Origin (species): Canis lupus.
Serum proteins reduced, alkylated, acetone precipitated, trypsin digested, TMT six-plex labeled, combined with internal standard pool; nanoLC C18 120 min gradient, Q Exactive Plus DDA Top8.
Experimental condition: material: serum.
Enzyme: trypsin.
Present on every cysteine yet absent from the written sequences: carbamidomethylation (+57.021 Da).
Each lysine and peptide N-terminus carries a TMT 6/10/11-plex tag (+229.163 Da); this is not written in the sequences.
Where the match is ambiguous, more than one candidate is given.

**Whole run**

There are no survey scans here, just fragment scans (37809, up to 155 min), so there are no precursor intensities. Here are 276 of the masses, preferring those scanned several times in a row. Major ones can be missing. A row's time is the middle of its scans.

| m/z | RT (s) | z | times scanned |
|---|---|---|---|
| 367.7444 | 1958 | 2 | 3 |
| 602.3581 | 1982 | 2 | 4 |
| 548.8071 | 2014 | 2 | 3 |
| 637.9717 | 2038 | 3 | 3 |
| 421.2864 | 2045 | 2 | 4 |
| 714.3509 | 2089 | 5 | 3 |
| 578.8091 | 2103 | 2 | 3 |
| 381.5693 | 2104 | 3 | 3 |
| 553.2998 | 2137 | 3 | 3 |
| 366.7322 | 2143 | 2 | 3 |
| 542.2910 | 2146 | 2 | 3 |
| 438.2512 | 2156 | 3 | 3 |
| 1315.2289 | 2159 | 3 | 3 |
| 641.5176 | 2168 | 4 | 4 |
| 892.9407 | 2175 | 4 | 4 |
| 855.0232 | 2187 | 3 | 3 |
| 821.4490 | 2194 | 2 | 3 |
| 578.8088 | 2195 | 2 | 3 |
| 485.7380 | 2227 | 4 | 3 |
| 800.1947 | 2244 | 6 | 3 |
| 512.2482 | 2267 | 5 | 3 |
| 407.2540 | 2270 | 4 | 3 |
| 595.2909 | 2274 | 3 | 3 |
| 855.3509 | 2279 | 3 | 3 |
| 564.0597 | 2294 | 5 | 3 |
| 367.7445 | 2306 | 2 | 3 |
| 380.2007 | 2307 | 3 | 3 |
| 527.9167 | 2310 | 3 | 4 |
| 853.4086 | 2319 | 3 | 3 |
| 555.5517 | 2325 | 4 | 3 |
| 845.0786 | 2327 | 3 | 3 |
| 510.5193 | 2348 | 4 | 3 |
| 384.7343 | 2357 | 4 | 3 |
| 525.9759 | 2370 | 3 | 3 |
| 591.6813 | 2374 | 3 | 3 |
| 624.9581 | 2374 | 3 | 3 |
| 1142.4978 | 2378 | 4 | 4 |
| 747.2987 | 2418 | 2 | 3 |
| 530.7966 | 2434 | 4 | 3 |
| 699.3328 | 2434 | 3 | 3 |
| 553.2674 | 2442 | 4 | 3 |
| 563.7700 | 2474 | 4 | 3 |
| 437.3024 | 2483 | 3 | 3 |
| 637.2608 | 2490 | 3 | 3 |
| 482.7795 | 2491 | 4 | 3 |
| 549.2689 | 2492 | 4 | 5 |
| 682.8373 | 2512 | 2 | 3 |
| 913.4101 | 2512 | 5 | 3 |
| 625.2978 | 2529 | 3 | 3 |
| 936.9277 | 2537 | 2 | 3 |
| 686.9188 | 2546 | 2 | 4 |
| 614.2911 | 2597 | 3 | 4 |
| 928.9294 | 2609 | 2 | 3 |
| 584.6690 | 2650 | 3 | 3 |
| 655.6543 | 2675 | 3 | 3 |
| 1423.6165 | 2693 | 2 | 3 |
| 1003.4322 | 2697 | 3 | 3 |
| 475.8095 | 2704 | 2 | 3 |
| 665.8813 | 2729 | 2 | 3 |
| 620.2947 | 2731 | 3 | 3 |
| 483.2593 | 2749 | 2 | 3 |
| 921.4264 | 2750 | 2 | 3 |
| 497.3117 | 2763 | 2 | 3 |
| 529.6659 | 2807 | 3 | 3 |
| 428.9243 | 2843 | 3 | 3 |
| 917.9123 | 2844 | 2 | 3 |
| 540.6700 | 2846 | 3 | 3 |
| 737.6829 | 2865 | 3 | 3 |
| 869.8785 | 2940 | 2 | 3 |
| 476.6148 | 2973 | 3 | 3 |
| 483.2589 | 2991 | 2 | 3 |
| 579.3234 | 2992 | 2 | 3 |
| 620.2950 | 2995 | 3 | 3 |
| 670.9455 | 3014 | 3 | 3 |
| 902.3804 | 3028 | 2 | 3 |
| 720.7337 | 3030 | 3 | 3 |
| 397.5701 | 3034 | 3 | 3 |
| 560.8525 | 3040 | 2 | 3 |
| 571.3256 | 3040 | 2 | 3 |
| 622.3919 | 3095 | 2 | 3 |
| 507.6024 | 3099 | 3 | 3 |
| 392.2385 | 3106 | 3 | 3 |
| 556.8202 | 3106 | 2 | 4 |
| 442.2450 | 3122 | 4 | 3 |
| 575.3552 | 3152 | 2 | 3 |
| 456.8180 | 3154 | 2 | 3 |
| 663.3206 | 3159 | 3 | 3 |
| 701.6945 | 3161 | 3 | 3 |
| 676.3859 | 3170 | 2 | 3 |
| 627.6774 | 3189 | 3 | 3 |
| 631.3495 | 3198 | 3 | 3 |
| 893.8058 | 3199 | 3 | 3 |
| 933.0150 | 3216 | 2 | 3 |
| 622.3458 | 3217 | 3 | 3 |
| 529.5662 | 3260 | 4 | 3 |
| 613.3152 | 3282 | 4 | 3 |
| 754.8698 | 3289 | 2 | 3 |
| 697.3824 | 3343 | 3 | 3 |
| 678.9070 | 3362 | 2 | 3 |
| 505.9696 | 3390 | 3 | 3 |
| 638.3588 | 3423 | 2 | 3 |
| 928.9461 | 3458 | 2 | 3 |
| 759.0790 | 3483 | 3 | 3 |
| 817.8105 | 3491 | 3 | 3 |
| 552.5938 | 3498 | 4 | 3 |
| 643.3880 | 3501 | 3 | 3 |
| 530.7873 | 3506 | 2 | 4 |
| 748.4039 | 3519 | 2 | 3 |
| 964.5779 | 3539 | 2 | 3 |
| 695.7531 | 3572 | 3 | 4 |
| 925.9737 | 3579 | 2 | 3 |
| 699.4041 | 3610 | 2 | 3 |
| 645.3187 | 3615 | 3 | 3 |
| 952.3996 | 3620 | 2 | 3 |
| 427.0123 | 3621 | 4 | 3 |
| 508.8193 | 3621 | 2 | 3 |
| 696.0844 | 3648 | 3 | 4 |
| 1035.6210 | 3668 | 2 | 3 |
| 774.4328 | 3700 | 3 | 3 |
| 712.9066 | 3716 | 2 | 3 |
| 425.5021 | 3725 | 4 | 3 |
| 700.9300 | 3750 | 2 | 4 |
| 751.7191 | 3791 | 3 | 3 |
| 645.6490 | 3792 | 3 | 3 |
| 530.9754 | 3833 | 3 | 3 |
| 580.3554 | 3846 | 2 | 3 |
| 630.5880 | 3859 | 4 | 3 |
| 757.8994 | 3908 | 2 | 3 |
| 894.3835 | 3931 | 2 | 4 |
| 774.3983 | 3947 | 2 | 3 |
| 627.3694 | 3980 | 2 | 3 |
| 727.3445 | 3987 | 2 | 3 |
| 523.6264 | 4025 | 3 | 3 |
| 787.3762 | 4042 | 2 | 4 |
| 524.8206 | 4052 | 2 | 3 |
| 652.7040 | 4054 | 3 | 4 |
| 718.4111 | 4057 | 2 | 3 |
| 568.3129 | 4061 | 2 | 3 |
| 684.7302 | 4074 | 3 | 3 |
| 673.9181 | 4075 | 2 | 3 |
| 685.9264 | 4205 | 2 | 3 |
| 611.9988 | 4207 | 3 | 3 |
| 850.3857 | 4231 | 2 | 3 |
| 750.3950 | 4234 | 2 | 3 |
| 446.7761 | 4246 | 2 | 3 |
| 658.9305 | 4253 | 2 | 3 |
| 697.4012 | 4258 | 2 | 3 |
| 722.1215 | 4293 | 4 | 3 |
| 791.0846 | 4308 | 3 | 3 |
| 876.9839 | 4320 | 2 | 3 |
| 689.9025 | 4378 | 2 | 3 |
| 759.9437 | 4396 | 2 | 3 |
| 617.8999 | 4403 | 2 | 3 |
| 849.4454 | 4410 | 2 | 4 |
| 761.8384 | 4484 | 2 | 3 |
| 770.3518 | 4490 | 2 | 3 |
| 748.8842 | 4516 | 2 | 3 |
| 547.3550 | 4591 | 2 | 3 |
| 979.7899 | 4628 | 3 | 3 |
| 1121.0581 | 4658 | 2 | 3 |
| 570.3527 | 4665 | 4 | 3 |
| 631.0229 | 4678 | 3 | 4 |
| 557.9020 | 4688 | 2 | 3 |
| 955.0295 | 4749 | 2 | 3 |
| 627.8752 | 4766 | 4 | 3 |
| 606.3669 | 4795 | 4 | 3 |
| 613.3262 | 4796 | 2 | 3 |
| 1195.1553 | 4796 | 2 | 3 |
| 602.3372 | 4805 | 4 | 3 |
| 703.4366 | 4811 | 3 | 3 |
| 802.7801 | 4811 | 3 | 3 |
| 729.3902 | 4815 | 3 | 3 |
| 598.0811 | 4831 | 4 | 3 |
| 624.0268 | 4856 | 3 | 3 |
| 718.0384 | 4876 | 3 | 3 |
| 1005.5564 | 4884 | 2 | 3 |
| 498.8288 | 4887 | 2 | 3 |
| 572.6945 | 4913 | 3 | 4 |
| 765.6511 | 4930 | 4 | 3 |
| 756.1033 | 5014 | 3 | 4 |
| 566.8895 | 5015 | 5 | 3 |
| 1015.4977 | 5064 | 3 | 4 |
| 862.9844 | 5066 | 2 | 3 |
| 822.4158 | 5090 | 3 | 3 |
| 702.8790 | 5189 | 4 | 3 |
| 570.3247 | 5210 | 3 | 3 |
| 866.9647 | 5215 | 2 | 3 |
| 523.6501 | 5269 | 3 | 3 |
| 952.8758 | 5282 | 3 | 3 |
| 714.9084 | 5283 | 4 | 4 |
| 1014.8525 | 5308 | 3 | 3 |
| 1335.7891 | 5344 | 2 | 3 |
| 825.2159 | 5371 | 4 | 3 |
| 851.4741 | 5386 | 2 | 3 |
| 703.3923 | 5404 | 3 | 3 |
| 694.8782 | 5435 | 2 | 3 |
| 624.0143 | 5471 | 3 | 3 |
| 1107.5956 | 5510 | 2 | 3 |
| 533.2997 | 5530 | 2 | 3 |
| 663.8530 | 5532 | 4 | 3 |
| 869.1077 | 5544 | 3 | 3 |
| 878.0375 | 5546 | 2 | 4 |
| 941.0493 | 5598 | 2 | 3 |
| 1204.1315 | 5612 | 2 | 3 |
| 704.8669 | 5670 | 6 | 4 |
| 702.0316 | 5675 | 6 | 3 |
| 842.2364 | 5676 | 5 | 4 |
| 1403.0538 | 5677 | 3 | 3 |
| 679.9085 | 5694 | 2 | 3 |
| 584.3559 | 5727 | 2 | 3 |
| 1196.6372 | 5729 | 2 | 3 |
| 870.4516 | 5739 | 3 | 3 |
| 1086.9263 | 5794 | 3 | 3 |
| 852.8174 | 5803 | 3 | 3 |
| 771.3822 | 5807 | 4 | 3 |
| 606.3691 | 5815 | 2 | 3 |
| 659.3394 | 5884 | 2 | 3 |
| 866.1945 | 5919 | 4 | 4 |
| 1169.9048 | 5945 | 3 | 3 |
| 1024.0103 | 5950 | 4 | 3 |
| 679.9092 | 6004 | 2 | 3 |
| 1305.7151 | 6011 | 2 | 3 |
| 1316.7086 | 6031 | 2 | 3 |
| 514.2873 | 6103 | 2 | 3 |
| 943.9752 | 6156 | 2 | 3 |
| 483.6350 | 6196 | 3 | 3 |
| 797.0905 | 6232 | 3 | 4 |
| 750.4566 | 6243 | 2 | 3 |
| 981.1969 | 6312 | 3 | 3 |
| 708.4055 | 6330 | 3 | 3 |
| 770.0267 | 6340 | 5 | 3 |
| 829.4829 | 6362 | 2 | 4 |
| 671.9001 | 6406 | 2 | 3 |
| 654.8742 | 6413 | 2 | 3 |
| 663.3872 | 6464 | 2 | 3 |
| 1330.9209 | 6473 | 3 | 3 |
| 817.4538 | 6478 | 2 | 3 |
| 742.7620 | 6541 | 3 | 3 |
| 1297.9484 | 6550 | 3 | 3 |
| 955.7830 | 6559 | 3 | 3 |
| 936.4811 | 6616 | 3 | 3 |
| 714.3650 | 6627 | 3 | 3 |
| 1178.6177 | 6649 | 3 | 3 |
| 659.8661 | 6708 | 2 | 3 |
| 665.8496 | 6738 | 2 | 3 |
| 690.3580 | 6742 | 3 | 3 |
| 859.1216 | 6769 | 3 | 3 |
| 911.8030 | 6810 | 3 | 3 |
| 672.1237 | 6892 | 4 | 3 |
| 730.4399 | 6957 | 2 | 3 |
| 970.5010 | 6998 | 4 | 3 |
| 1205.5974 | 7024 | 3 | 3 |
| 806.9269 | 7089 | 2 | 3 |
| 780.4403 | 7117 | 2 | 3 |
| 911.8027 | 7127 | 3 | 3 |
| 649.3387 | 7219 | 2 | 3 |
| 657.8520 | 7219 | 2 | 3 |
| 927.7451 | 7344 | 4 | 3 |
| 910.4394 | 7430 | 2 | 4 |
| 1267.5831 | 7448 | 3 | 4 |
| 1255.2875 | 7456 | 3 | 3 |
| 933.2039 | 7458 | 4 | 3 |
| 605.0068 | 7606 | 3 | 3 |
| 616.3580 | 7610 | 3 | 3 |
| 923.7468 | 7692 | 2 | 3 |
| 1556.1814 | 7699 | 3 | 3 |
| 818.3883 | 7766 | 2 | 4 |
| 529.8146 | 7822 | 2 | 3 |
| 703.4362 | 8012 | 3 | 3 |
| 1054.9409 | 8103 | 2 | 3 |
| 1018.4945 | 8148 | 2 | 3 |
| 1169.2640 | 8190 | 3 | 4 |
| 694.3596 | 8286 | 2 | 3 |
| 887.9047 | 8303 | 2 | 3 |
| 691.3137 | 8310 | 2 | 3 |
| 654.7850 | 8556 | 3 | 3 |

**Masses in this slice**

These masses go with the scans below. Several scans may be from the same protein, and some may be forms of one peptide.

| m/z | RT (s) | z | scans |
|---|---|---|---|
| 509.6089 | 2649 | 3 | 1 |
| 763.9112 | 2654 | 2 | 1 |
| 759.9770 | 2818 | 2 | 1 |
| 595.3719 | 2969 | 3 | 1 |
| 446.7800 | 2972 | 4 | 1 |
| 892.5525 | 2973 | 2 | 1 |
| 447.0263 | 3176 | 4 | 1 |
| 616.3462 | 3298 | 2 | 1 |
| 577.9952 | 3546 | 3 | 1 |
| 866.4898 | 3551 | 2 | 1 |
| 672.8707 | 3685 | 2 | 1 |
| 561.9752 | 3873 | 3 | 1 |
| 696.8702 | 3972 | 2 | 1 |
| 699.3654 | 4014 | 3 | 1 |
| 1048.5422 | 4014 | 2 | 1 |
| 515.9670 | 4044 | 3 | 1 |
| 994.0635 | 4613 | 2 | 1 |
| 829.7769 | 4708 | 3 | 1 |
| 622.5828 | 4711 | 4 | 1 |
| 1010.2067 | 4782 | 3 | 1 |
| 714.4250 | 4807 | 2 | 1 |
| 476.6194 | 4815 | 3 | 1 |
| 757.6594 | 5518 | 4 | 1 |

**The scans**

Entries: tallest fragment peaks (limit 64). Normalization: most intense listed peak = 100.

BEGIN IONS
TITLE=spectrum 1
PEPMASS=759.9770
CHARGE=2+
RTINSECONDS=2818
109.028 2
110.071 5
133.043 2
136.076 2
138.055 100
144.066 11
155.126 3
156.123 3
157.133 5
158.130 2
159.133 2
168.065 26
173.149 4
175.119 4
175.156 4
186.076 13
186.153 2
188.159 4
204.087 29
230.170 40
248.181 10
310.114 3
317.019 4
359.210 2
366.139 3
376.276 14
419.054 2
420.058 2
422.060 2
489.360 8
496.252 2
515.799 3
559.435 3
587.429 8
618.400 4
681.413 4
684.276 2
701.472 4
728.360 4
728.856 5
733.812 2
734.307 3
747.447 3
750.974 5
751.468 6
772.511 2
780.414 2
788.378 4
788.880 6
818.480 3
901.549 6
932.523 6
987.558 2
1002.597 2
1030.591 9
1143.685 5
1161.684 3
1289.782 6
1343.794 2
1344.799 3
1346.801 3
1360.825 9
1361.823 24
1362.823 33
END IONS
Annotation: 376.276 y1+ +K, 489.360 y2+ +L, 618.400 y3+ +E, 747.447 y4+ +E, 818.480 y5+ +A, 932.523 y6+ +N, 587.429 b1+ +K, 701.472 b2+ +N, 772.511 b3+ +A, 901.549 b4+ +E, 1030.591 b5+ +E, 515.799 b5++, 1143.685 b6+ +L, 559.435 a1+, 1002.597 a5+, 750.974 precursor-H2O++, 751.468 precursor-NH3++, 230.170 cleaved tag
Top candidate: KNAEELK
Confidence in the match: 99%

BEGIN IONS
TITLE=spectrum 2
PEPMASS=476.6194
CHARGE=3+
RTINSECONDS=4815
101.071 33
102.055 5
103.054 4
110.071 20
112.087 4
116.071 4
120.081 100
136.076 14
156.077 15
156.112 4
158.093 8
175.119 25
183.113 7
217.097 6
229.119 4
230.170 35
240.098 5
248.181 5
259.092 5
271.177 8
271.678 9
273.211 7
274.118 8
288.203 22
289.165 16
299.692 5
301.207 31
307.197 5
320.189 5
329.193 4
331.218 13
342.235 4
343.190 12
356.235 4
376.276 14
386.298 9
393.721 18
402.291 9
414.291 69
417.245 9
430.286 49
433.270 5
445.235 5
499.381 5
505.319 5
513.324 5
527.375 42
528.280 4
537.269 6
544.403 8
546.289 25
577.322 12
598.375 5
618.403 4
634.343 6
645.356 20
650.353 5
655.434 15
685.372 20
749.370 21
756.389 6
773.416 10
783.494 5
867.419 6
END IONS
Annotation: 175.119 y1+ +R, 288.203 y2+ +L, 417.245 y3+ +E, 546.289 y4+ +E, 645.356 y5+ +V, 773.416 y6+ +Q, 301.207 b1+ +A, 414.291 b2+ +L, 527.375 b3+ +L, 655.434 b4+ +Q, 783.494 b5+ +Q, 158.093 y1-NH3+, 271.177 y2-NH3+, 528.280 y4-H2O+, 756.389 y6-NH3+, 273.211 a1+, 386.298 a2+, 499.381 a3+, 101.071 imm(Q), 102.055 imm(E), 112.087 imm(R-NH3), 230.170 cleaved tag
Top candidate: ALLQQVEELR
Confidence in the match: 99%

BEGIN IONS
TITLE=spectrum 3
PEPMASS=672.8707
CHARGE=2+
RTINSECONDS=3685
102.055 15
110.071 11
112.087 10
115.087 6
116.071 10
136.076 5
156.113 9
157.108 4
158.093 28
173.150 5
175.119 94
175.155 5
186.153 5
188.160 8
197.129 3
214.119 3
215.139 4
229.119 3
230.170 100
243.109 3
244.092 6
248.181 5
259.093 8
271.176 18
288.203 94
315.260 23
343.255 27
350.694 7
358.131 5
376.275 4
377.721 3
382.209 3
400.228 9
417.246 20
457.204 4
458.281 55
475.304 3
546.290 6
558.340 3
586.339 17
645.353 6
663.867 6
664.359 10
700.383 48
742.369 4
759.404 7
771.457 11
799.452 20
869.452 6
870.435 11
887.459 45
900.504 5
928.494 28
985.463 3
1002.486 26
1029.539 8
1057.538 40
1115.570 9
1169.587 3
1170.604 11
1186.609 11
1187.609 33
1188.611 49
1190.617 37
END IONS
Annotation: 175.119 y1+ +R, 288.203 y2+ +L, 417.246 y3+ +E, 546.290 y4+ +E, 645.353 y5+ +V, 759.404 y6+ +N, 887.459 y7+ +Q, 1002.486 y8+ +D, 343.255 b1+ +I, 458.281 b2+ +D, 586.339 b3+ +Q, 700.383 b4+ +N, 799.452 b5+ +V, 928.494 b6+ +E, 1057.538 b7+ +E, 157.108 y1-H2O+, 158.093 y1-NH3+, 271.176 y2-NH3+, 742.369 y6-NH3+, 869.452 y7-H2O+, 870.435 y7-NH3+, 985.463 y8-NH3+, 315.260 a1+, 558.340 a3+, 771.457 a5+, 900.504 a6+, 1029.539 a7+, 663.867 precursor-H2O++, 664.359 precursor-NH3++, 214.119 internal-NV, 229.119 internal-VE, 243.109 internal-QN, 244.092 internal-DQ, 259.093 internal-EE, 457.204 internal-DQNV, 102.055 imm(E), 112.087 imm(R-NH3), 230.170 cleaved tag
Top candidate: IDQNVEELR
Confidence in the match: 99%

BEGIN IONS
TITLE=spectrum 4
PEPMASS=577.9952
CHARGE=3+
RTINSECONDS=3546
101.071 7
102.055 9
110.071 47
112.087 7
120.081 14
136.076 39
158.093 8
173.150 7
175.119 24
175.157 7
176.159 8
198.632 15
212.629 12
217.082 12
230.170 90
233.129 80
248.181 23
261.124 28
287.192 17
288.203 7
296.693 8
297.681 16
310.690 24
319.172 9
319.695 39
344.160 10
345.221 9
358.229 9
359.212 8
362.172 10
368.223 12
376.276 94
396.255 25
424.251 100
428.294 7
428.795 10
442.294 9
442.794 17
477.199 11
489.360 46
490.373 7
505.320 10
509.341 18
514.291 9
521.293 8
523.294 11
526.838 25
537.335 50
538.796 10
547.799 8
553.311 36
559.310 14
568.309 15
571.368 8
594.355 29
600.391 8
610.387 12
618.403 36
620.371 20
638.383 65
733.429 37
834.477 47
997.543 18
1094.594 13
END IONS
Annotation: 376.276 y1+ +K, 489.360 y2+ +L, 618.403 y3+ +E, 733.429 y4+ +D, 834.477 y5+ +T, 997.543 y6+ +Y, 1094.594 y7+ +P, 547.799 y7++, 287.192 b1+ +G, 424.251 b2+ +H, 212.629 b2++, 537.335 b3+ +L, 638.383 b4+ +T, 319.695 b4++, 368.223 b5++ +P, 600.391 y3-H2O+, 538.796 y7-H2O++, 620.371 b4-H2O+, 310.690 b4-H2O++, 359.212 b5-H2O++, 396.255 a2+, 509.341 a3+, 610.387 a4+, 217.082 internal-TD, 233.129 internal-PY-CO, 261.124 internal-PY, 344.160 internal-TPY-H2O, 362.172 internal-TPY, 477.199 internal-PYTD, 102.055 imm(E), 110.071 imm(H), 136.076 imm(Y), 230.170 cleaved tag
Top candidate: GHLTPYTDELK
Confidence in the match: 99%

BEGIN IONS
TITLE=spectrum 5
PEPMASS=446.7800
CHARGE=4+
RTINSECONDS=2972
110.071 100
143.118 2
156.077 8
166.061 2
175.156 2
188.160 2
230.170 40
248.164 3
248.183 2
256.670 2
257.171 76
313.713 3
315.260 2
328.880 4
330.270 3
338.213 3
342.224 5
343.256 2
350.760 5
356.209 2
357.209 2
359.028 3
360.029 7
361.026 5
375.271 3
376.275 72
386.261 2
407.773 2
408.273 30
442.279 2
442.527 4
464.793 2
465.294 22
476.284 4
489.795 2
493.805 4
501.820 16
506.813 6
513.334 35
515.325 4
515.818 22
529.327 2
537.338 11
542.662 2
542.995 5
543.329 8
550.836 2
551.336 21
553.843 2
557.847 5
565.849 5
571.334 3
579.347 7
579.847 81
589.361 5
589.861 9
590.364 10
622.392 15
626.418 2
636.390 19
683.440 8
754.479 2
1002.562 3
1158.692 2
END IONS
Annotation: 376.275 y1+ +K, 513.334 y2+ +H, 257.171 y2++, 626.418 y3+ +L, 313.713 y3++, 683.440 y4+ +G, 342.224 y4++, 754.479 y5+ +A, 343.256 b1+ +L, 350.760 b2++ +K, 408.273 b3++ +D, 465.294 b4++ +N, 515.818 b5++ +T, 551.336 b6++ +A, 1158.692 b7+ +G, 579.847 b7++, 636.390 b8++ +L, 476.284 y7-H2O++, 506.813 b5-H2O++, 571.334 b7-NH3++, 315.260 a1+, 442.279 precursor-H2O++++, 442.527 precursor-NH3++++, 110.071 imm(H), 230.170 cleaved tag
Top candidate: LKDNTAGLHK
Confidence in the match: 99%

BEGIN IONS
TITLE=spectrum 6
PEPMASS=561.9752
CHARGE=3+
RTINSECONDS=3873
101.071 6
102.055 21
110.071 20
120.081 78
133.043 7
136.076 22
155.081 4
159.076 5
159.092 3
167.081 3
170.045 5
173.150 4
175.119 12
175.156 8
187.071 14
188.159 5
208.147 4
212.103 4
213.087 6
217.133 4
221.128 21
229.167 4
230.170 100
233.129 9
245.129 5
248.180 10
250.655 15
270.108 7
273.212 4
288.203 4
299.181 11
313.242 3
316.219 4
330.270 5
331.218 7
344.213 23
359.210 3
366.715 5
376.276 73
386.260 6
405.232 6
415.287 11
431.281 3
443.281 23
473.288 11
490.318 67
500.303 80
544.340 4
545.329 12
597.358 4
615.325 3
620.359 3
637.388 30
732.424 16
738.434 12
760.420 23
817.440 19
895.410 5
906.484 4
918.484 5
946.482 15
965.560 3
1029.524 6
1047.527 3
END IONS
Annotation: 376.276 y1+ +K, 490.318 y2+ +N, 637.388 y3+ +F, 738.434 y4+ +T, 344.213 b1+ +N, 443.281 b2+ +V, 500.303 b3+ +G, 597.358 b4+ +P, 760.420 b5+ +Y, 817.440 b6+ +G, 946.482 b7+ +E, 1047.527 b8+ +T, 473.288 y2-NH3+, 620.359 y3-NH3+, 906.484 y6-H2O+, 1029.524 b8-H2O+, 316.219 a1+, 415.287 a2+, 732.424 a5+, 918.484 a7+, 155.081 internal-GP, 159.076 internal-GE-CO, 187.071 internal-GE, 102.055 imm(E), 120.081 imm(F), 136.076 imm(Y), 230.170 cleaved tag
Top candidate: NVGPYGETFNK
Confidence in the match: 99%

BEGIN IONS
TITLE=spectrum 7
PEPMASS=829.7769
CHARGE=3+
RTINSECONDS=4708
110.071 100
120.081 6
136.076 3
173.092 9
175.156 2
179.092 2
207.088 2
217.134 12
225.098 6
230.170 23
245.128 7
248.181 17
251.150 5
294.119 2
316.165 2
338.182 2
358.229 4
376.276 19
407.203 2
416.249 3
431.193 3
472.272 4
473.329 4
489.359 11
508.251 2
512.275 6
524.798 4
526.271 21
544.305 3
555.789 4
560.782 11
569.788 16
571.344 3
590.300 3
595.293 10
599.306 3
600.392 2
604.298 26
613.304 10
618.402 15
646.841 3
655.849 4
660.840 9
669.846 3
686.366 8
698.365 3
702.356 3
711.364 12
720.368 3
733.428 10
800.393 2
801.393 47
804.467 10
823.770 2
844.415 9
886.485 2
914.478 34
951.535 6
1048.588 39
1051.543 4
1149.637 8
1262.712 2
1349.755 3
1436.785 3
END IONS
Annotation: 376.276 y1+ +K, 489.359 y2+ +L, 618.402 y3+ +E, 733.428 y4+ +D, 804.467 y5+ +A, 951.535 y6+ +F, 1048.588 y7+ +P, 524.798 y7++, 1149.637 y8+ +T, 1262.712 y9+ +L, 1349.755 y10+ +S, 1436.785 y11+ +S, 358.229 b1+ +Q, 472.272 b2+ +N, 571.344 b3+ +V, 686.366 b4+ +D, 801.393 b5+ +D, 914.478 b6+ +L, 1051.543 b7+ +H, 526.271 b7++, 569.788 b8++ +S, 613.304 b9++ +S, 669.846 b10++ +L, 720.368 b11++ +T, 600.392 y3-H2O+, 560.782 b8-H2O++, 604.298 b9-H2O++, 660.840 b10-H2O++, 711.364 b11-H2O++, 886.485 a6+, 823.770 precursor-H2O+++, 207.088 internal-HS-H2O, 217.134 internal-PF-CO, 225.098 internal-HS, 245.128 internal-PF, 251.150 internal-LH, 316.165 internal-PFA, 338.182 internal-LHS, 431.193 internal-PFAD, 110.071 imm(H), 120.081 imm(F), 230.170 cleaved tag
Top candidate: QNVDDLHSSLTPFADELK
Confidence in the match: 99%

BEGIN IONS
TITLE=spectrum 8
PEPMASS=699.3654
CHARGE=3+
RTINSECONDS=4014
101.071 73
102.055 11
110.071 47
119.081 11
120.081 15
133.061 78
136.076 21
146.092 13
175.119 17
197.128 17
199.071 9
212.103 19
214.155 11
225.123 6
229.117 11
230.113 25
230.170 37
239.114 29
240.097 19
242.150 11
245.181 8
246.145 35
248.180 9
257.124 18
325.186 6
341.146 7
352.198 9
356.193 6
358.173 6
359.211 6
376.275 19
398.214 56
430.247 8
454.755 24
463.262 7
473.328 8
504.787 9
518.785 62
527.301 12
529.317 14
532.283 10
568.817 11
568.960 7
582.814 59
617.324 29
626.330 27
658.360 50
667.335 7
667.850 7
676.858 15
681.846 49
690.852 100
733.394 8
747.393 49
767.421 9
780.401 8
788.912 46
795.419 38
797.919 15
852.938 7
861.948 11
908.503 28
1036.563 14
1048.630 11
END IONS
Annotation: 133.061 y1+ +N, 246.145 y2+ +L, 359.211 b1+ +E, 430.247 b2+ +A, 529.317 b3+ +V, 658.360 b4+ +E, 795.419 b5+ +H, 398.214 b5++, 908.503 b6+ +L, 454.755 b6++, 1036.563 b7+ +Q, 518.785 b7++, 582.814 b8++ +Q, 626.330 b9++ +S, 690.852 b10++ +E, 747.393 b11++ +L, 797.919 b12++ +T, 861.948 b13++ +Q, 229.117 y2-NH3+, 356.193 y3-H2O+, 617.324 b9-H2O++, 681.846 b10-H2O++, 788.912 b12-H2O++, 852.938 b13-H2O++, 767.421 a5+, 212.103 internal-TQ-H2O, 214.155 internal-LQ-CO, 230.113 internal-TQ, 242.150 internal-LQ, 257.124 internal-QQ, 358.173 internal-TQQ, 101.071 imm(Q), 102.055 imm(E), 110.071 imm(H), 230.170 cleaved tag
Top candidate: EAVEHLQQSELTQQLN
Confidence in the match: 99%

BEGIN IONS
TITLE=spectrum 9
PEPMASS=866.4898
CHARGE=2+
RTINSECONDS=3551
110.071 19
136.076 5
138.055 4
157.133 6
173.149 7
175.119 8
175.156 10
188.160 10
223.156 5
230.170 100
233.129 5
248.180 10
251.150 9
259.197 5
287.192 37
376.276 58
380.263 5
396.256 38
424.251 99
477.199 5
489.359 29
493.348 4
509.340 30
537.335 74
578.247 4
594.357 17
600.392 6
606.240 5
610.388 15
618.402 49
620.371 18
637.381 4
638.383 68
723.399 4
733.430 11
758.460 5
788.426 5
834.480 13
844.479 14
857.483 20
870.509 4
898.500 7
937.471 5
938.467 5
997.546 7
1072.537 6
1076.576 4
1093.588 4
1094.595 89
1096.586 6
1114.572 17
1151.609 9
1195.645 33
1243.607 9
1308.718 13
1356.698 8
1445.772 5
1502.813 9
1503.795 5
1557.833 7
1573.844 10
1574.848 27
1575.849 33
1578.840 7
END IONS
Same neutral mass as scan 4, at another charge and at about the same time. Shared peaks include that scan's b4+, y1+, y2+, y3+, y4+, y5+, y6+ and y7+.
Annotation: 376.276 y1+ +K, 489.359 y2+ +L, 618.402 y3+ +E, 733.430 y4+ +D, 834.480 y5+ +T, 997.546 y6+ +Y, 1094.595 y7+ +P, 1195.645 y8+ +T, 1308.718 y9+ +L, 1445.772 y10+ +H, 723.399 y10++, 287.192 b1+ +G, 424.251 b2+ +H, 537.335 b3+ +L, 638.383 b4+ +T, 898.500 b6+ +PY, 1114.572 b8+ +TD, 1243.607 b9+ +E, 1356.698 b10+ +L, 600.392 y3-H2O+, 1076.576 y7-H2O+, 620.371 b4-H2O+, 259.197 a1+, 396.256 a2+, 509.340 a3+, 610.388 a4+, 870.509 a6+, 857.483 precursor-H2O++, 223.156 internal-HL-CO, 251.150 internal-HL, 477.199 internal-PYTD, 606.240 internal-PYTDE, 110.071 imm(H), 136.076 imm(Y), 230.170 cleaved tag
Top candidate: GHLTPYTDELK
Confidence in the match: 99%

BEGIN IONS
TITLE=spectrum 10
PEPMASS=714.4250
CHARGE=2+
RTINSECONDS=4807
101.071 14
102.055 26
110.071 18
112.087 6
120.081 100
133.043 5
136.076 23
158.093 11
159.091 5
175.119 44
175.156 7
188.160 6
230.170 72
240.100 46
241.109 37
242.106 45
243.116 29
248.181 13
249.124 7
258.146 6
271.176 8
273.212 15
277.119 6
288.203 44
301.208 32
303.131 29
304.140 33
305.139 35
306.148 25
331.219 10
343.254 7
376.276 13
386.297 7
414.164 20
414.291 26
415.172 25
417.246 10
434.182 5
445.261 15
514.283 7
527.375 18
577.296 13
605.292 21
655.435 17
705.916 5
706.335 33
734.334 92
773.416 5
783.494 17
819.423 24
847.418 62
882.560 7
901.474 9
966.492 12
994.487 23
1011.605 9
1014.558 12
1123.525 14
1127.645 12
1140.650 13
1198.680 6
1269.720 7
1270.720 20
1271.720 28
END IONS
The same neutral mass as scan 2, at another charge and at about the same time. Recurring here: that scan's b2+, b3+, b4+, b5+, y1+, y2+, y3+ and y6+.
Annotation: 175.119 y1+ +R, 288.203 y2+ +L, 417.246 y3+ +E, 773.416 y6+ +QVE, 901.474 y7+ +Q, 1014.558 y8+ +L, 1127.645 y9+ +L, 301.208 b1+ +A, 414.291 b2+ +L, 527.375 b3+ +L, 655.435 b4+ +Q, 783.494 b5+ +Q, 882.560 b6+ +V, 1011.605 b7+ +E, 1140.650 b8+ +E, 158.093 y1-NH3+, 271.176 y2-NH3+, 273.212 a1+, 386.297 a2+, 705.916 precursor-NH3++, 101.071 imm(Q), 102.055 imm(E), 112.087 imm(R-NH3), 230.170 cleaved tag
Top candidate: ALLQQVEELR
Confidence in the match: 99%

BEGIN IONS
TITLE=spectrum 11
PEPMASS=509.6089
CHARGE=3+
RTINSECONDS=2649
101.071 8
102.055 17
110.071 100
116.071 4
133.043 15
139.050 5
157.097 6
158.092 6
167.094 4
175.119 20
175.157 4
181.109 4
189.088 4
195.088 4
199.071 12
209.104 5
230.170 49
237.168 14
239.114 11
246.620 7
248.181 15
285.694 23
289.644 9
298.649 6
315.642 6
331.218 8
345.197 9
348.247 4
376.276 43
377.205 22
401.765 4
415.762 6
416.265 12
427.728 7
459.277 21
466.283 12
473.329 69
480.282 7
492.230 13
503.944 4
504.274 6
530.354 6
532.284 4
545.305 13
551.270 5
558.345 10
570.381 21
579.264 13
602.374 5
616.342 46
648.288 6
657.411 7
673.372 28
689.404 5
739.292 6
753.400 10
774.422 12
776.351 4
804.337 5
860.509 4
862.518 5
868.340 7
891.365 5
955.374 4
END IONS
Annotation: 175.119 y1+ +R, 416.265 y3+ +QL, 545.305 y4+ +E, 616.342 y5+ +A, 753.400 y6+ +H, 377.205 y6++, 427.728 y7++ +T, 331.218 b1+ +T, 459.277 b2+ +Q, 558.345 b3+ +V, 673.372 b4+ +N(+0.98), 774.422 b5+ +T, 158.092 y1-NH3+, 530.354 a3+, 101.071 imm(Q), 102.055 imm(E), 110.071 imm(H), 230.170 cleaved tag
Top candidate: TQVN(+0.98)THAEQLR
Confidence in the match: 99%

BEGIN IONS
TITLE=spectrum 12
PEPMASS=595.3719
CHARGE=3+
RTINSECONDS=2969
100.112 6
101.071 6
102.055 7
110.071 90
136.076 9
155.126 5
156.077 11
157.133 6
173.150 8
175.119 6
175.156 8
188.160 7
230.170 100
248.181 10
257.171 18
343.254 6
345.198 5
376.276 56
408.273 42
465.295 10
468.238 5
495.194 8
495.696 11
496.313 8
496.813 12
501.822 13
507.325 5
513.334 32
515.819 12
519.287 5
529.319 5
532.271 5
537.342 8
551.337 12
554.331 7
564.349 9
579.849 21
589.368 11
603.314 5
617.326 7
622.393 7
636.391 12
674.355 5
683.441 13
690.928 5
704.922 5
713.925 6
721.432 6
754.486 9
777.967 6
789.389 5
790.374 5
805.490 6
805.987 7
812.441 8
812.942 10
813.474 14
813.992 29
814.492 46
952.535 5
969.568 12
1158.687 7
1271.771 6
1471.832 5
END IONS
Same neutral mass as scan 5, in a different charge state and at about the same time. Recurring here: scan 5's b6++, b7+, b7++, b8++, y1+, y2+, y2++ and y4+.
Annotation: 376.276 y1+ +K, 513.334 y2+ +H, 257.171 y2++, 683.441 y4+ +GL, 969.568 y7+ +NTA, 721.432 y9++ +KD, 343.254 b1+ +L, 408.273 b3++ +KD, 465.295 b4++ +N, 515.819 b5++ +T, 551.337 b6++ +A, 1158.687 b7+ +G, 579.849 b7++, 1271.771 b8+ +L, 636.391 b8++, 704.922 b9++ +H, 496.313 y2-NH3+, 952.535 y7-NH3+, 589.368 precursor-H2O+++, 110.071 imm(H), 230.170 cleaved tag
Top candidate: LKDNTAGLHK
Confidence in the match: 99%

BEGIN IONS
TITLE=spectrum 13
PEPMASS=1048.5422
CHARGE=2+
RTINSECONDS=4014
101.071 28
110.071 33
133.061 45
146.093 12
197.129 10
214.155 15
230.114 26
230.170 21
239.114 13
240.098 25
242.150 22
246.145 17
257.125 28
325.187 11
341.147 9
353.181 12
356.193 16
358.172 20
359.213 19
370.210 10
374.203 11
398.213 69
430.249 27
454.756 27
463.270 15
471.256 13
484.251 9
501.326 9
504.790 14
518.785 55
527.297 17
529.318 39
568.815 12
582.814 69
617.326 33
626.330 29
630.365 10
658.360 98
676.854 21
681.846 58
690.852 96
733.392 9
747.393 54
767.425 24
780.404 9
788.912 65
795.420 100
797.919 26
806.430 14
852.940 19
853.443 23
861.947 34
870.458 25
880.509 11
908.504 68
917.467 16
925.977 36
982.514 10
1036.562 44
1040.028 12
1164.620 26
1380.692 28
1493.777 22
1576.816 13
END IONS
Same neutral mass as scan 8, at another charge and at about the same time. Shared peaks include that scan's b8++, b9++, b10++, b11++, b12++, b13++, y1+ and y2+.
Annotation: 133.061 y1+ +N, 246.145 y2+ +L, 374.203 y3+ +Q, 359.213 b1+ +E, 430.249 b2+ +A, 529.318 b3+ +V, 658.360 b4+ +E, 795.420 b5+ +H, 908.504 b6+ +L, 1036.562 b7+ +Q, 1164.620 b8+ +Q, 582.814 b8++, 626.330 b9++ +S, 1380.692 b10+ +E, 690.852 b10++, 1493.777 b11+ +L, 747.393 b11++, 797.919 b12++ +T, 861.947 b13++ +Q, 925.977 b14++ +Q, 982.514 b15++ +L, 356.193 y3-H2O+, 484.251 y4-H2O+, 617.326 b9-H2O++, 681.846 b10-H2O++, 1576.816 b12-H2O+, 788.912 b12-H2O++, 852.940 b13-H2O++, 917.467 b14-NH3++, 501.326 a3+, 630.365 a4+, 767.425 a5+, 880.509 a6+, 1040.028 precursor-NH3++, 214.155 internal-LQ-CO, 230.114 internal-TQ, 242.150 internal-LQ, 257.125 internal-QQ, 358.172 internal-TQQ, 370.210 internal-LQQ, 471.256 internal-LTQQ, 101.071 imm(Q), 110.071 imm(H), 230.170 cleaved tag, 853.443 b13-H2O++ 13C
Top candidate: EAVEHLQQSELTQQLN
Confidence in the match: 99%

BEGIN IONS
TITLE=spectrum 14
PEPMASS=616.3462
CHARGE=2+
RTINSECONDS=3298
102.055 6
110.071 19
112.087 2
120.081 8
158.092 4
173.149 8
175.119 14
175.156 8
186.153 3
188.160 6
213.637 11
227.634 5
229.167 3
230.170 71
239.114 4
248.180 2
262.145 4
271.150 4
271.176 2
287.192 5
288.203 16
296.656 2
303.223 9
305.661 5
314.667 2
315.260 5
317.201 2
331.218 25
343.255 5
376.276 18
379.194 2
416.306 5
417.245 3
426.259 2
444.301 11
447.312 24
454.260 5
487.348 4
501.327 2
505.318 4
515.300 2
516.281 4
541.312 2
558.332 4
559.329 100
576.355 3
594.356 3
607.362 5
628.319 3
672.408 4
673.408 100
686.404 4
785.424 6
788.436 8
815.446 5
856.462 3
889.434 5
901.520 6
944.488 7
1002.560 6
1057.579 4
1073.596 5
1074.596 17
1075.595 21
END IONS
Annotation: 175.119 y1+ +R, 288.203 y2+ +L, 417.245 y3+ +E, 889.434 y8+, 343.255 b1+ +I, 501.327 b3+ +SA, 686.404 b5+ +NA, 815.446 b6+ +E, 944.488 b7+ +E, 1057.579 b8+ +L, 158.092 y1-NH3+, 271.176 y2-NH3+, 315.260 a1+, 102.055 imm(E), 112.087 imm(R-NH3), 230.170 cleaved tag
Top candidate: ISANAEELR
Confidence in the match: 90%
Probable second peptide in the scan: TLDPEAK (2+), giving 376.276 y1+, 444.301 b2+, 447.312 y2+, 559.329 b3+, 576.355 y3+, 673.408 y4+, 785.424 b5+, 788.436 y5+, 856.462 b6+, 901.520 y6+

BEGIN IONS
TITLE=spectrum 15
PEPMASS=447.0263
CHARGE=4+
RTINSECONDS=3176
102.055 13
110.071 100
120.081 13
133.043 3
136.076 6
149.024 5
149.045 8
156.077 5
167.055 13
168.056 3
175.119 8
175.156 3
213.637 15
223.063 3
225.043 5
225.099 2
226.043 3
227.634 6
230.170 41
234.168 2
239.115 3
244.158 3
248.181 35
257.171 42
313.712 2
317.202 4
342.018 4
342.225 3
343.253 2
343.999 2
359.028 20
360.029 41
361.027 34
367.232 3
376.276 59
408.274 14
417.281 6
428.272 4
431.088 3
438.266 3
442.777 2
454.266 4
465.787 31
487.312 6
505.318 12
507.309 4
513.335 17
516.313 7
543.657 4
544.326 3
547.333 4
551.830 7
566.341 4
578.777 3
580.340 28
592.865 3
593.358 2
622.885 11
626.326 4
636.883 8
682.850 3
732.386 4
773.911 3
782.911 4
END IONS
Relative to scan 12, the neutral mass is about 0.98 Da heavier. The peaks in common include that scan's b1+, b3++, y1+, y2+ and y2++. Shifted by that mass, divided by the ion's charge: that scan's b4++ to 465.787, b5++ to 516.313, b6++ to 551.830, b7++ to 580.340, b8++ to 636.883.
Annotation: 376.276 y1+ +K, 513.335 y2+ +H, 257.171 y2++, 313.712 y3++ +L, 342.225 y4++ +G, 343.253 b1+ +L, 408.274 b3++ +KD, 465.787 b4++ +N(+0.98), 516.313 b5++ +T, 551.830 b6++ +A, 580.340 b7++ +G, 636.883 b8++ +L, 507.309 b5-H2O++, 110.071 imm(H), 230.170 cleaved tag
Top candidate: LKDN(+0.98)TAGLHK
Confidence in the match: 99%

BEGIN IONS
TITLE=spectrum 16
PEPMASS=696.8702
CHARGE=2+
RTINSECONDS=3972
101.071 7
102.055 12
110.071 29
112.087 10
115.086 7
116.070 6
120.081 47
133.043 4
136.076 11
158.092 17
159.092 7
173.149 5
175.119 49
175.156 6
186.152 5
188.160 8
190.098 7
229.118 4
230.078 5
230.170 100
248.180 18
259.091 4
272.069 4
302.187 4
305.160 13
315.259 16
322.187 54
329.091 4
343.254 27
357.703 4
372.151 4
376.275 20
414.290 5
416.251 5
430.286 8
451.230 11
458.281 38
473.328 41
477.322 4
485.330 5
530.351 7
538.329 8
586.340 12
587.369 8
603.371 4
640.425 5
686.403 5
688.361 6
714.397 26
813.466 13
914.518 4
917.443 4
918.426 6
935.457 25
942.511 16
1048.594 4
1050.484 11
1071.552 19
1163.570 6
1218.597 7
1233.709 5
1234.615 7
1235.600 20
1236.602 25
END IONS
Annotation: 175.119 y1+ +R, 322.187 y2+ +F, 451.230 y3+ +E, 935.457 y7+, 1050.484 y8+ +D, 343.254 b1+ +L, 458.281 b2+ +D, 586.340 b3+ +Q, 714.397 b4+ +Q, 813.466 b5+ +V, 942.511 b6+ +E, 1071.552 b7+ +E, 158.092 y1-NH3+, 305.160 y2-NH3+, 917.443 y7-H2O+, 918.426 y7-NH3+, 315.259 a1+, 430.286 a2+, 686.403 a4+, 914.518 a6+, 688.361 precursor-NH3++, 229.118 internal-VE, 259.091 internal-EE, 372.151 internal-DQQ, 101.071 imm(Q), 102.055 imm(E), 112.087 imm(R-NH3), 120.081 imm(F), 230.170 cleaved tag
Top candidate: LDQQVEEFR
Confidence in the match: 99%

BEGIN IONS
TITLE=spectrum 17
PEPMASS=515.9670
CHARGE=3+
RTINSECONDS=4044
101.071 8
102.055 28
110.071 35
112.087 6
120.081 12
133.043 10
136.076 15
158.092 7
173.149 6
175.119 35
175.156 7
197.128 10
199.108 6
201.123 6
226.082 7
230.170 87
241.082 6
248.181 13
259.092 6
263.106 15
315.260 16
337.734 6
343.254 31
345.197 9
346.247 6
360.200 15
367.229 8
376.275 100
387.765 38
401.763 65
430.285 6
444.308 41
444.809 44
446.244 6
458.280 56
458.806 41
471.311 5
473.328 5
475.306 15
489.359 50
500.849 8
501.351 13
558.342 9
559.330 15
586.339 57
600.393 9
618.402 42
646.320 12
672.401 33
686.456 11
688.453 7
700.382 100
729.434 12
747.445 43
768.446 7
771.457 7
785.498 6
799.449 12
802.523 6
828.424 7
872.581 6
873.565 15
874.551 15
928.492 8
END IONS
Annotation: 376.275 y1+ +K, 489.359 y2+ +L, 618.402 y3+ +E, 747.445 y4+ +E, 343.254 b1+ +I, 458.280 b2+ +D, 586.339 b3+ +Q, 700.382 b4+ +N, 799.449 b5+ +V, 928.492 b6+ +E, 600.393 y3-H2O+, 729.434 y4-H2O+, 315.260 a1+, 430.285 a2+, 558.342 a3+, 771.457 a5+, 241.082 internal-EE-H2O, 259.092 internal-EE, 101.071 imm(Q), 102.055 imm(E), 230.170 cleaved tag
Top candidate: IDQNVEELK
Confidence in the match: 99%

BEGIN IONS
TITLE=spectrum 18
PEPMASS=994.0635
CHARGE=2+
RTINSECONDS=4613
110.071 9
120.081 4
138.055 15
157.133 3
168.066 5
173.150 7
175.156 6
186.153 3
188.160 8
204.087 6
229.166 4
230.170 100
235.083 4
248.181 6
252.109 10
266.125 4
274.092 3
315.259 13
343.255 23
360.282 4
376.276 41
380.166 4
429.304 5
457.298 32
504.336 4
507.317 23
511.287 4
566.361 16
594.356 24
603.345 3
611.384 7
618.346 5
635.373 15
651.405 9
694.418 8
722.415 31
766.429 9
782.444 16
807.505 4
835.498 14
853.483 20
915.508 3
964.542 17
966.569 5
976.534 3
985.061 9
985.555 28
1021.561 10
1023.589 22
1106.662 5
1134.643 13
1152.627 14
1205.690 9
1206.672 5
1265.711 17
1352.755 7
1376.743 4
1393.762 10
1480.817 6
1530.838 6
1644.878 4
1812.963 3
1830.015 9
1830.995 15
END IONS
Annotation: 376.276 y1+ +K, 507.317 y2+ +M, 635.373 y3+ +Q, 782.444 y4+ +F, 853.483 y5+ +A, 966.569 y6+ +L, 1023.589 y7+ +G, 1152.627 y8+ +E, 1265.711 y9+ +L, 1393.762 y10+ +Q, 1530.838 y11+ +H, 1644.878 y12+ +N, 343.255 b1+ +L, 457.298 b2+ +N, 594.356 b3+ +H, 722.415 b4+ +Q, 835.498 b5+ +L, 964.542 b6+ +E, 1021.561 b7+ +G, 511.287 b7++, 1134.643 b8+ +L, 1205.690 b9+ +A, 603.345 b9++, 1352.755 b10+ +F, 1480.817 b11+ +Q, 618.346 y3-NH3+, 1376.743 y10-NH3+, 315.259 a1+, 429.304 a2+, 566.361 a3+, 694.418 a4+, 807.505 a5+, 985.061 precursor-H2O++, 985.555 precursor-NH3++, 252.109 internal-NH, 266.125 internal-HQ, 380.166 internal-NHQ, 110.071 imm(H), 120.081 imm(F), 230.170 cleaved tag
Top candidate: LNHQLEGLAFQMK
Confidence in the match: 99%

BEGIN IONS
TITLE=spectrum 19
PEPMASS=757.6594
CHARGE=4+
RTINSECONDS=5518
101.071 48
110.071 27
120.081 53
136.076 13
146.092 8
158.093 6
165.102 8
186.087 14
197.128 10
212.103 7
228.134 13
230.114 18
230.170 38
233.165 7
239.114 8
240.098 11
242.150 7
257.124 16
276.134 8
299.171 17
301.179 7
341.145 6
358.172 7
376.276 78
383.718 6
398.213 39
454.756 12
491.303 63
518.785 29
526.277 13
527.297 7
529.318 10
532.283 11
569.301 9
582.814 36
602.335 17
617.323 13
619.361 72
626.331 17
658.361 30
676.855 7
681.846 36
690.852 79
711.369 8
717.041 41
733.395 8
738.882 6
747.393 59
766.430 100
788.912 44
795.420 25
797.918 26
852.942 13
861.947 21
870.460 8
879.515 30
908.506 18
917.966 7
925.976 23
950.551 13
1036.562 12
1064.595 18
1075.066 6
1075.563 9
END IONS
Compared with scan 8, this peptide measures about 931.53 Da heavier. The peaks in common include that scan's b7+, b7++, b8++, b9++, b10++, b11++, b12++ and b13++. Shifted by that mass: scan 8's y1+ to 1064.595 (y7+ here).
Annotation: 376.276 y1+ +K, 491.303 y2+ +D, 619.361 y3+ +Q, 766.430 y4+ +F, 383.718 y4++, 879.515 y5+ +L, 950.551 y6+ +A, 1064.595 y7+ +N, 529.318 b3+ +EAV, 658.361 b4+ +E, 795.420 b5+ +H, 398.213 b5++, 908.506 b6+ +L, 454.756 b6++, 1036.562 b7+ +Q, 518.785 b7++, 582.814 b8++ +Q, 626.331 b9++ +S, 690.852 b10++ +E, 747.393 b11++ +L, 797.918 b12++ +T, 861.947 b13++ +Q, 925.976 b14++ +Q, 1075.066 b17++ +LNA, 602.335 y3-NH3+, 301.179 y3-H2O++, 617.323 b9-H2O++, 681.846 b10-H2O++, 738.882 b11-NH3++, 788.912 b12-H2O++, 852.942 b13-H2O++, 158.093 internal-NA-CO, 186.087 internal-NA, 212.103 internal-TQ-H2O, 228.134 internal-LN, 230.114 internal-TQ, 242.150 internal-LQ, 257.124 internal-QQ, 276.134 internal-FQ, 299.171 internal-LNA, 358.172 internal-TQQ, 101.071 imm(Q), 110.071 imm(H), 120.081 imm(F), 230.170 cleaved tag, 1075.563 b17++ 13C
Top candidate: EAVEHLQQSELTQQLNALFQDK
Confidence in the match: 99%

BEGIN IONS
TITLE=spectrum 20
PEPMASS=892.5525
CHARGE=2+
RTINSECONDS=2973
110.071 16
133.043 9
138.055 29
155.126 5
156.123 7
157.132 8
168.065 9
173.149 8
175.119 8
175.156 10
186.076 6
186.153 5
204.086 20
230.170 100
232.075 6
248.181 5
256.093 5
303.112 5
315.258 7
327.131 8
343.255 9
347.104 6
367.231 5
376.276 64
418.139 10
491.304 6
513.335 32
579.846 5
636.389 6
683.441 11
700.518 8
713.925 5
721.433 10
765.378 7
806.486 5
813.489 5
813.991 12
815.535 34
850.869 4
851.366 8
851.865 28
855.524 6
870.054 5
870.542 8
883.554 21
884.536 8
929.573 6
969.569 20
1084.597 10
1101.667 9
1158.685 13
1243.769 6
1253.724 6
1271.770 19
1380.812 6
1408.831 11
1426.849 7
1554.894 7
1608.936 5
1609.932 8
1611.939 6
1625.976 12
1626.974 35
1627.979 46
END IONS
Same neutral mass as scan 5, in a different charge state and at about the same time. Shared peaks include that scan's b1+, b7+, b7++, b8++, y1+, y2+ and y4+.
Annotation: 376.276 y1+ +K, 513.335 y2+ +H, 683.441 y4+ +GL, 855.524 y6+ +TA, 969.569 y7+ +N, 1084.597 y8+ +D, 721.433 y9++ +K, 343.255 b1+ +L, 700.518 b2+ +K, 815.535 b3+ +D, 929.573 b4+ +N, 1101.667 b6+ +TA, 1158.685 b7+ +G, 579.846 b7++, 1271.770 b8+ +L, 636.389 b8++, 1408.831 b9+ +H, 315.258 a1+, 1243.769 a8+, 883.554 precursor-H2O++, 110.071 imm(H), 230.170 cleaved tag
Top candidate: LKDNTAGLHK
Confidence in the match: 99%

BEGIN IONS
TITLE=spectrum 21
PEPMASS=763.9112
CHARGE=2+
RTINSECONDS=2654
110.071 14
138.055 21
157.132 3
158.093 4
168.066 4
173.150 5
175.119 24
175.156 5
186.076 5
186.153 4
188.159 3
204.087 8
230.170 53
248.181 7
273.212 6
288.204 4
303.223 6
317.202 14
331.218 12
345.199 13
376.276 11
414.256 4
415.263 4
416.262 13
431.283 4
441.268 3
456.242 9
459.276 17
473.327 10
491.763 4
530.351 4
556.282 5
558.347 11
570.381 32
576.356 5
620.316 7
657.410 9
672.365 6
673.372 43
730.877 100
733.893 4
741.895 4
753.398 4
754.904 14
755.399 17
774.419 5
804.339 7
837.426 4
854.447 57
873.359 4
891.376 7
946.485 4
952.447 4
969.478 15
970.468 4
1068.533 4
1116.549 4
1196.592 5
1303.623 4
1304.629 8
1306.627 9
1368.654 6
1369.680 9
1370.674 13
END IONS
The same neutral mass as scan 11, at another charge and at about the same time. Recurring here: scan 11's b1+, b2+, b3+, b4+, b5+, y1+, y3+ and y6+.
Annotation: 175.119 y1+ +R, 288.204 y2+ +L, 416.262 y3+ +Q, 753.398 y6+ +HAE, 854.447 y7+ +T, 969.478 y8+ +N(+0.98), 1068.533 y9+ +V, 1196.592 y10+ +Q, 331.218 b1+ +T, 459.276 b2+ +Q, 558.347 b3+ +V, 673.372 b4+ +N(+0.98), 774.419 b5+ +T, 456.242 b6++ +H, 491.763 b7++ +A, 556.282 b8++ +E, 620.316 b9++ +Q, 158.093 y1-NH3+, 837.426 y7-NH3+, 952.447 y8-NH3+, 441.268 b2-H2O+, 303.223 a1+, 431.283 a2+, 530.351 a3+, 754.904 precursor-H2O++, 755.399 precursor-NH3++, 110.071 imm(H), 230.170 cleaved tag
Top candidate: TQVN(+0.98)THAEQLR
Confidence in the match: 99%

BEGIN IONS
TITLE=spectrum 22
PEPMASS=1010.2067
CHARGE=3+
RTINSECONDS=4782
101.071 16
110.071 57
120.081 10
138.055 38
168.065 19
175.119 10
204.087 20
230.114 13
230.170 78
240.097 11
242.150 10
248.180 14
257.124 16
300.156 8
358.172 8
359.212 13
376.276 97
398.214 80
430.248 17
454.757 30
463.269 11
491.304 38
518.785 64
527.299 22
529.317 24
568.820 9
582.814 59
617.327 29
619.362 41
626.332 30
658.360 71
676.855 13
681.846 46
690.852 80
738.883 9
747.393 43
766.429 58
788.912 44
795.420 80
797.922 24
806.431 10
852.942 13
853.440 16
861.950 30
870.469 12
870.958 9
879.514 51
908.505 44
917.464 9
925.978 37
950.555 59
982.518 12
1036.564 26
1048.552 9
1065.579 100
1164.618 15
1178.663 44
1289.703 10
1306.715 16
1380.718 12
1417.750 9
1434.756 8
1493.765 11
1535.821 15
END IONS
Compared with scan 19, the neutral mass is about 0.99 Da heavier. The peaks in common include scan 19's b13++, b14++, y1+, y2+, y3+, y4+, y5+ and y6+. Moved by the same mass: that scan's y7+ to 1065.579.
Annotation: 376.276 y1+ +K, 491.304 y2+ +D, 619.362 y3+ +Q, 766.429 y4+ +F, 879.514 y5+ +L, 950.555 y6+ +A, 1065.579 y7+ +N(+0.98), 1178.663 y8+ +L, 1306.715 y9+ +Q, 1535.821 y11+ +TQ, 359.212 b1+ +E, 430.248 b2+ +A, 529.317 b3+ +V, 658.360 b4+ +E, 795.420 b5+ +H, 398.214 b5++, 908.505 b6+ +L, 454.757 b6++, 1036.564 b7+ +Q, 518.785 b7++, 1164.618 b8+ +Q, 582.814 b8++, 626.332 b9++ +S, 690.852 b10++ +E, 747.393 b11++ +L, 797.922 b12++ +T, 861.950 b13++ +Q, 925.978 b14++ +Q, 982.518 b15++ +L, 1048.552 y7-NH3+, 1289.703 y9-NH3+, 1417.750 y10-NH3+, 617.327 b9-H2O++, 681.846 b10-H2O++, 738.883 b11-NH3++, 788.912 b12-H2O++, 852.942 b13-H2O++, 853.440 b13-NH3++, 917.464 b14-NH3++, 230.114 internal-TQ, 242.150 internal-LQ, 257.124 internal-QQ, 300.156 internal-AVE, 358.172 internal-TQQ, 101.071 imm(Q), 110.071 imm(H), 120.081 imm(F), 230.170 cleaved tag
Top candidate: EAVEHLQQSELTQQLN(+0.98)ALFQDK
Confidence in the match: 99%

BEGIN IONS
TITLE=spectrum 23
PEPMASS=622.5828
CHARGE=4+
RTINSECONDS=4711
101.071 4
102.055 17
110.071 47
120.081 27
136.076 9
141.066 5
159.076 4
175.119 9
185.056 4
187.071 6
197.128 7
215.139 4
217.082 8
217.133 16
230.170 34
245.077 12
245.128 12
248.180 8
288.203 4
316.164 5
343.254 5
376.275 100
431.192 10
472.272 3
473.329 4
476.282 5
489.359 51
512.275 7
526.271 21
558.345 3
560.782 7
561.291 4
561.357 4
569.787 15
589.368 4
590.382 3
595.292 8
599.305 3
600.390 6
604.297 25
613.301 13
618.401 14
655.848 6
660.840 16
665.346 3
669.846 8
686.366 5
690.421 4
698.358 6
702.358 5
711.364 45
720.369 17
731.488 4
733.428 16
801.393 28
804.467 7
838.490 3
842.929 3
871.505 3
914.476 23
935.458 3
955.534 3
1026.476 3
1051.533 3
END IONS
The same neutral mass as scan 7, at another charge and at about the same time. Recurring here: that scan's b9++, b10++, b11++, y1+, y2+, y3+, y4+ and y5+.
Annotation: 376.275 y1+ +K, 489.359 y2+ +L, 618.401 y3+ +E, 733.428 y4+ +D, 804.467 y5+ +A, 472.272 b2+ +QN, 686.366 b4+ +VD, 801.393 b5+ +D, 914.476 b6+ +L, 1051.533 b7+ +H, 526.271 b7++, 569.787 b8++ +S, 613.301 b9++ +S, 669.846 b10++ +L, 720.369 b11++ +T, 935.458 b15++, 600.390 y3-H2O+, 560.782 b8-H2O++, 604.297 b9-H2O++, 660.840 b10-H2O++, 711.364 b11-H2O++, 159.076 internal-AD-CO, 187.071 internal-AD, 197.128 internal-LT-H2O, 215.139 internal-LT, 217.082 internal-DE-CO, 217.133 internal-PF-CO, 245.077 internal-DE, 245.128 internal-PF, 316.164 internal-PFA, 431.192 internal-PFAD, 101.071 imm(Q), 102.055 imm(E), 110.071 imm(H), 120.081 imm(F), 230.170 cleaved tag
Top candidate: QNVDDLHSSLTPFADELK
Confidence in the match: 99%

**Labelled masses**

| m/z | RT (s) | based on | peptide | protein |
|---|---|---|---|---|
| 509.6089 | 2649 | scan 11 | TQVN(+0.98)THAEQLR | APOA4 |
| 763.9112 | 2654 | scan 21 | TQVN(+0.98)THAEQLR | APOA4 |
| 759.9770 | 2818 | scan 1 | KNAEELK | APOA4 |
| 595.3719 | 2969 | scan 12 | LKDNTAGLHK | APOA4 |
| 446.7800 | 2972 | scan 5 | LKDNTAGLHK | APOA4 |
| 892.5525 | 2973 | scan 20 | LKDNTAGLHK | APOA4 |
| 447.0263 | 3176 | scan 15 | LKDN(+0.98)TAGLHK | APOA4 |
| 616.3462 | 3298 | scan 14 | ISANAEELR | APOA4 |
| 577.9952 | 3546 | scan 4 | GHLTPYTDELK | APOA4 |
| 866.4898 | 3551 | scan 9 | GHLTPYTDELK | APOA4 |
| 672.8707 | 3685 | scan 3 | IDQNVEELR | APOA4 |
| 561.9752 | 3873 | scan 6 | NVGPYGETFNK | APOA4 |
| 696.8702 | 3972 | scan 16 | LDQQVEEFR | APOA4 |
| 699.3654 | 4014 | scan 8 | EAVEHLQQSELTQQLN | a variant or close relative of APOA4 |
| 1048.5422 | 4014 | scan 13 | EAVEHLQQSELTQQLN | a variant or close relative of APOA4 |
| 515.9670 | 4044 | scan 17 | IDQNVEELK | APOA4 |
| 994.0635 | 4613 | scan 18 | LNHQLEGLAFQMK | APOA4 |
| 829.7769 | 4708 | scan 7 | QNVDDLHSSLTPFADELK | APOA4 |
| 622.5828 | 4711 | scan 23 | QNVDDLHSSLTPFADELK | APOA4 |
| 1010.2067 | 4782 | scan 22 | EAVEHLQQSELTQQLN(+0.98)ALFQDK | a variant or close relative of APOA4 |
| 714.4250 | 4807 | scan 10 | ALLQQVEELR | APOA4 |
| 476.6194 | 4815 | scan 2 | ALLQQVEELR | APOA4 |
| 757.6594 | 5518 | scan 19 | EAVEHLQQSELTQQLNALFQDK | a variant or close relative of APOA4 |

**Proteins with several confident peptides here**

- Scans 1, 2, 3, 4, 5, 6, 7, 8, 9, 10, 11, 12, 13, 14, 15, 16, 17, 18, 19, 20, 21, 22 and 23: 14 peptides of Apolipoprotein A-IV (APOA4, E2RE76) or of its close relatives.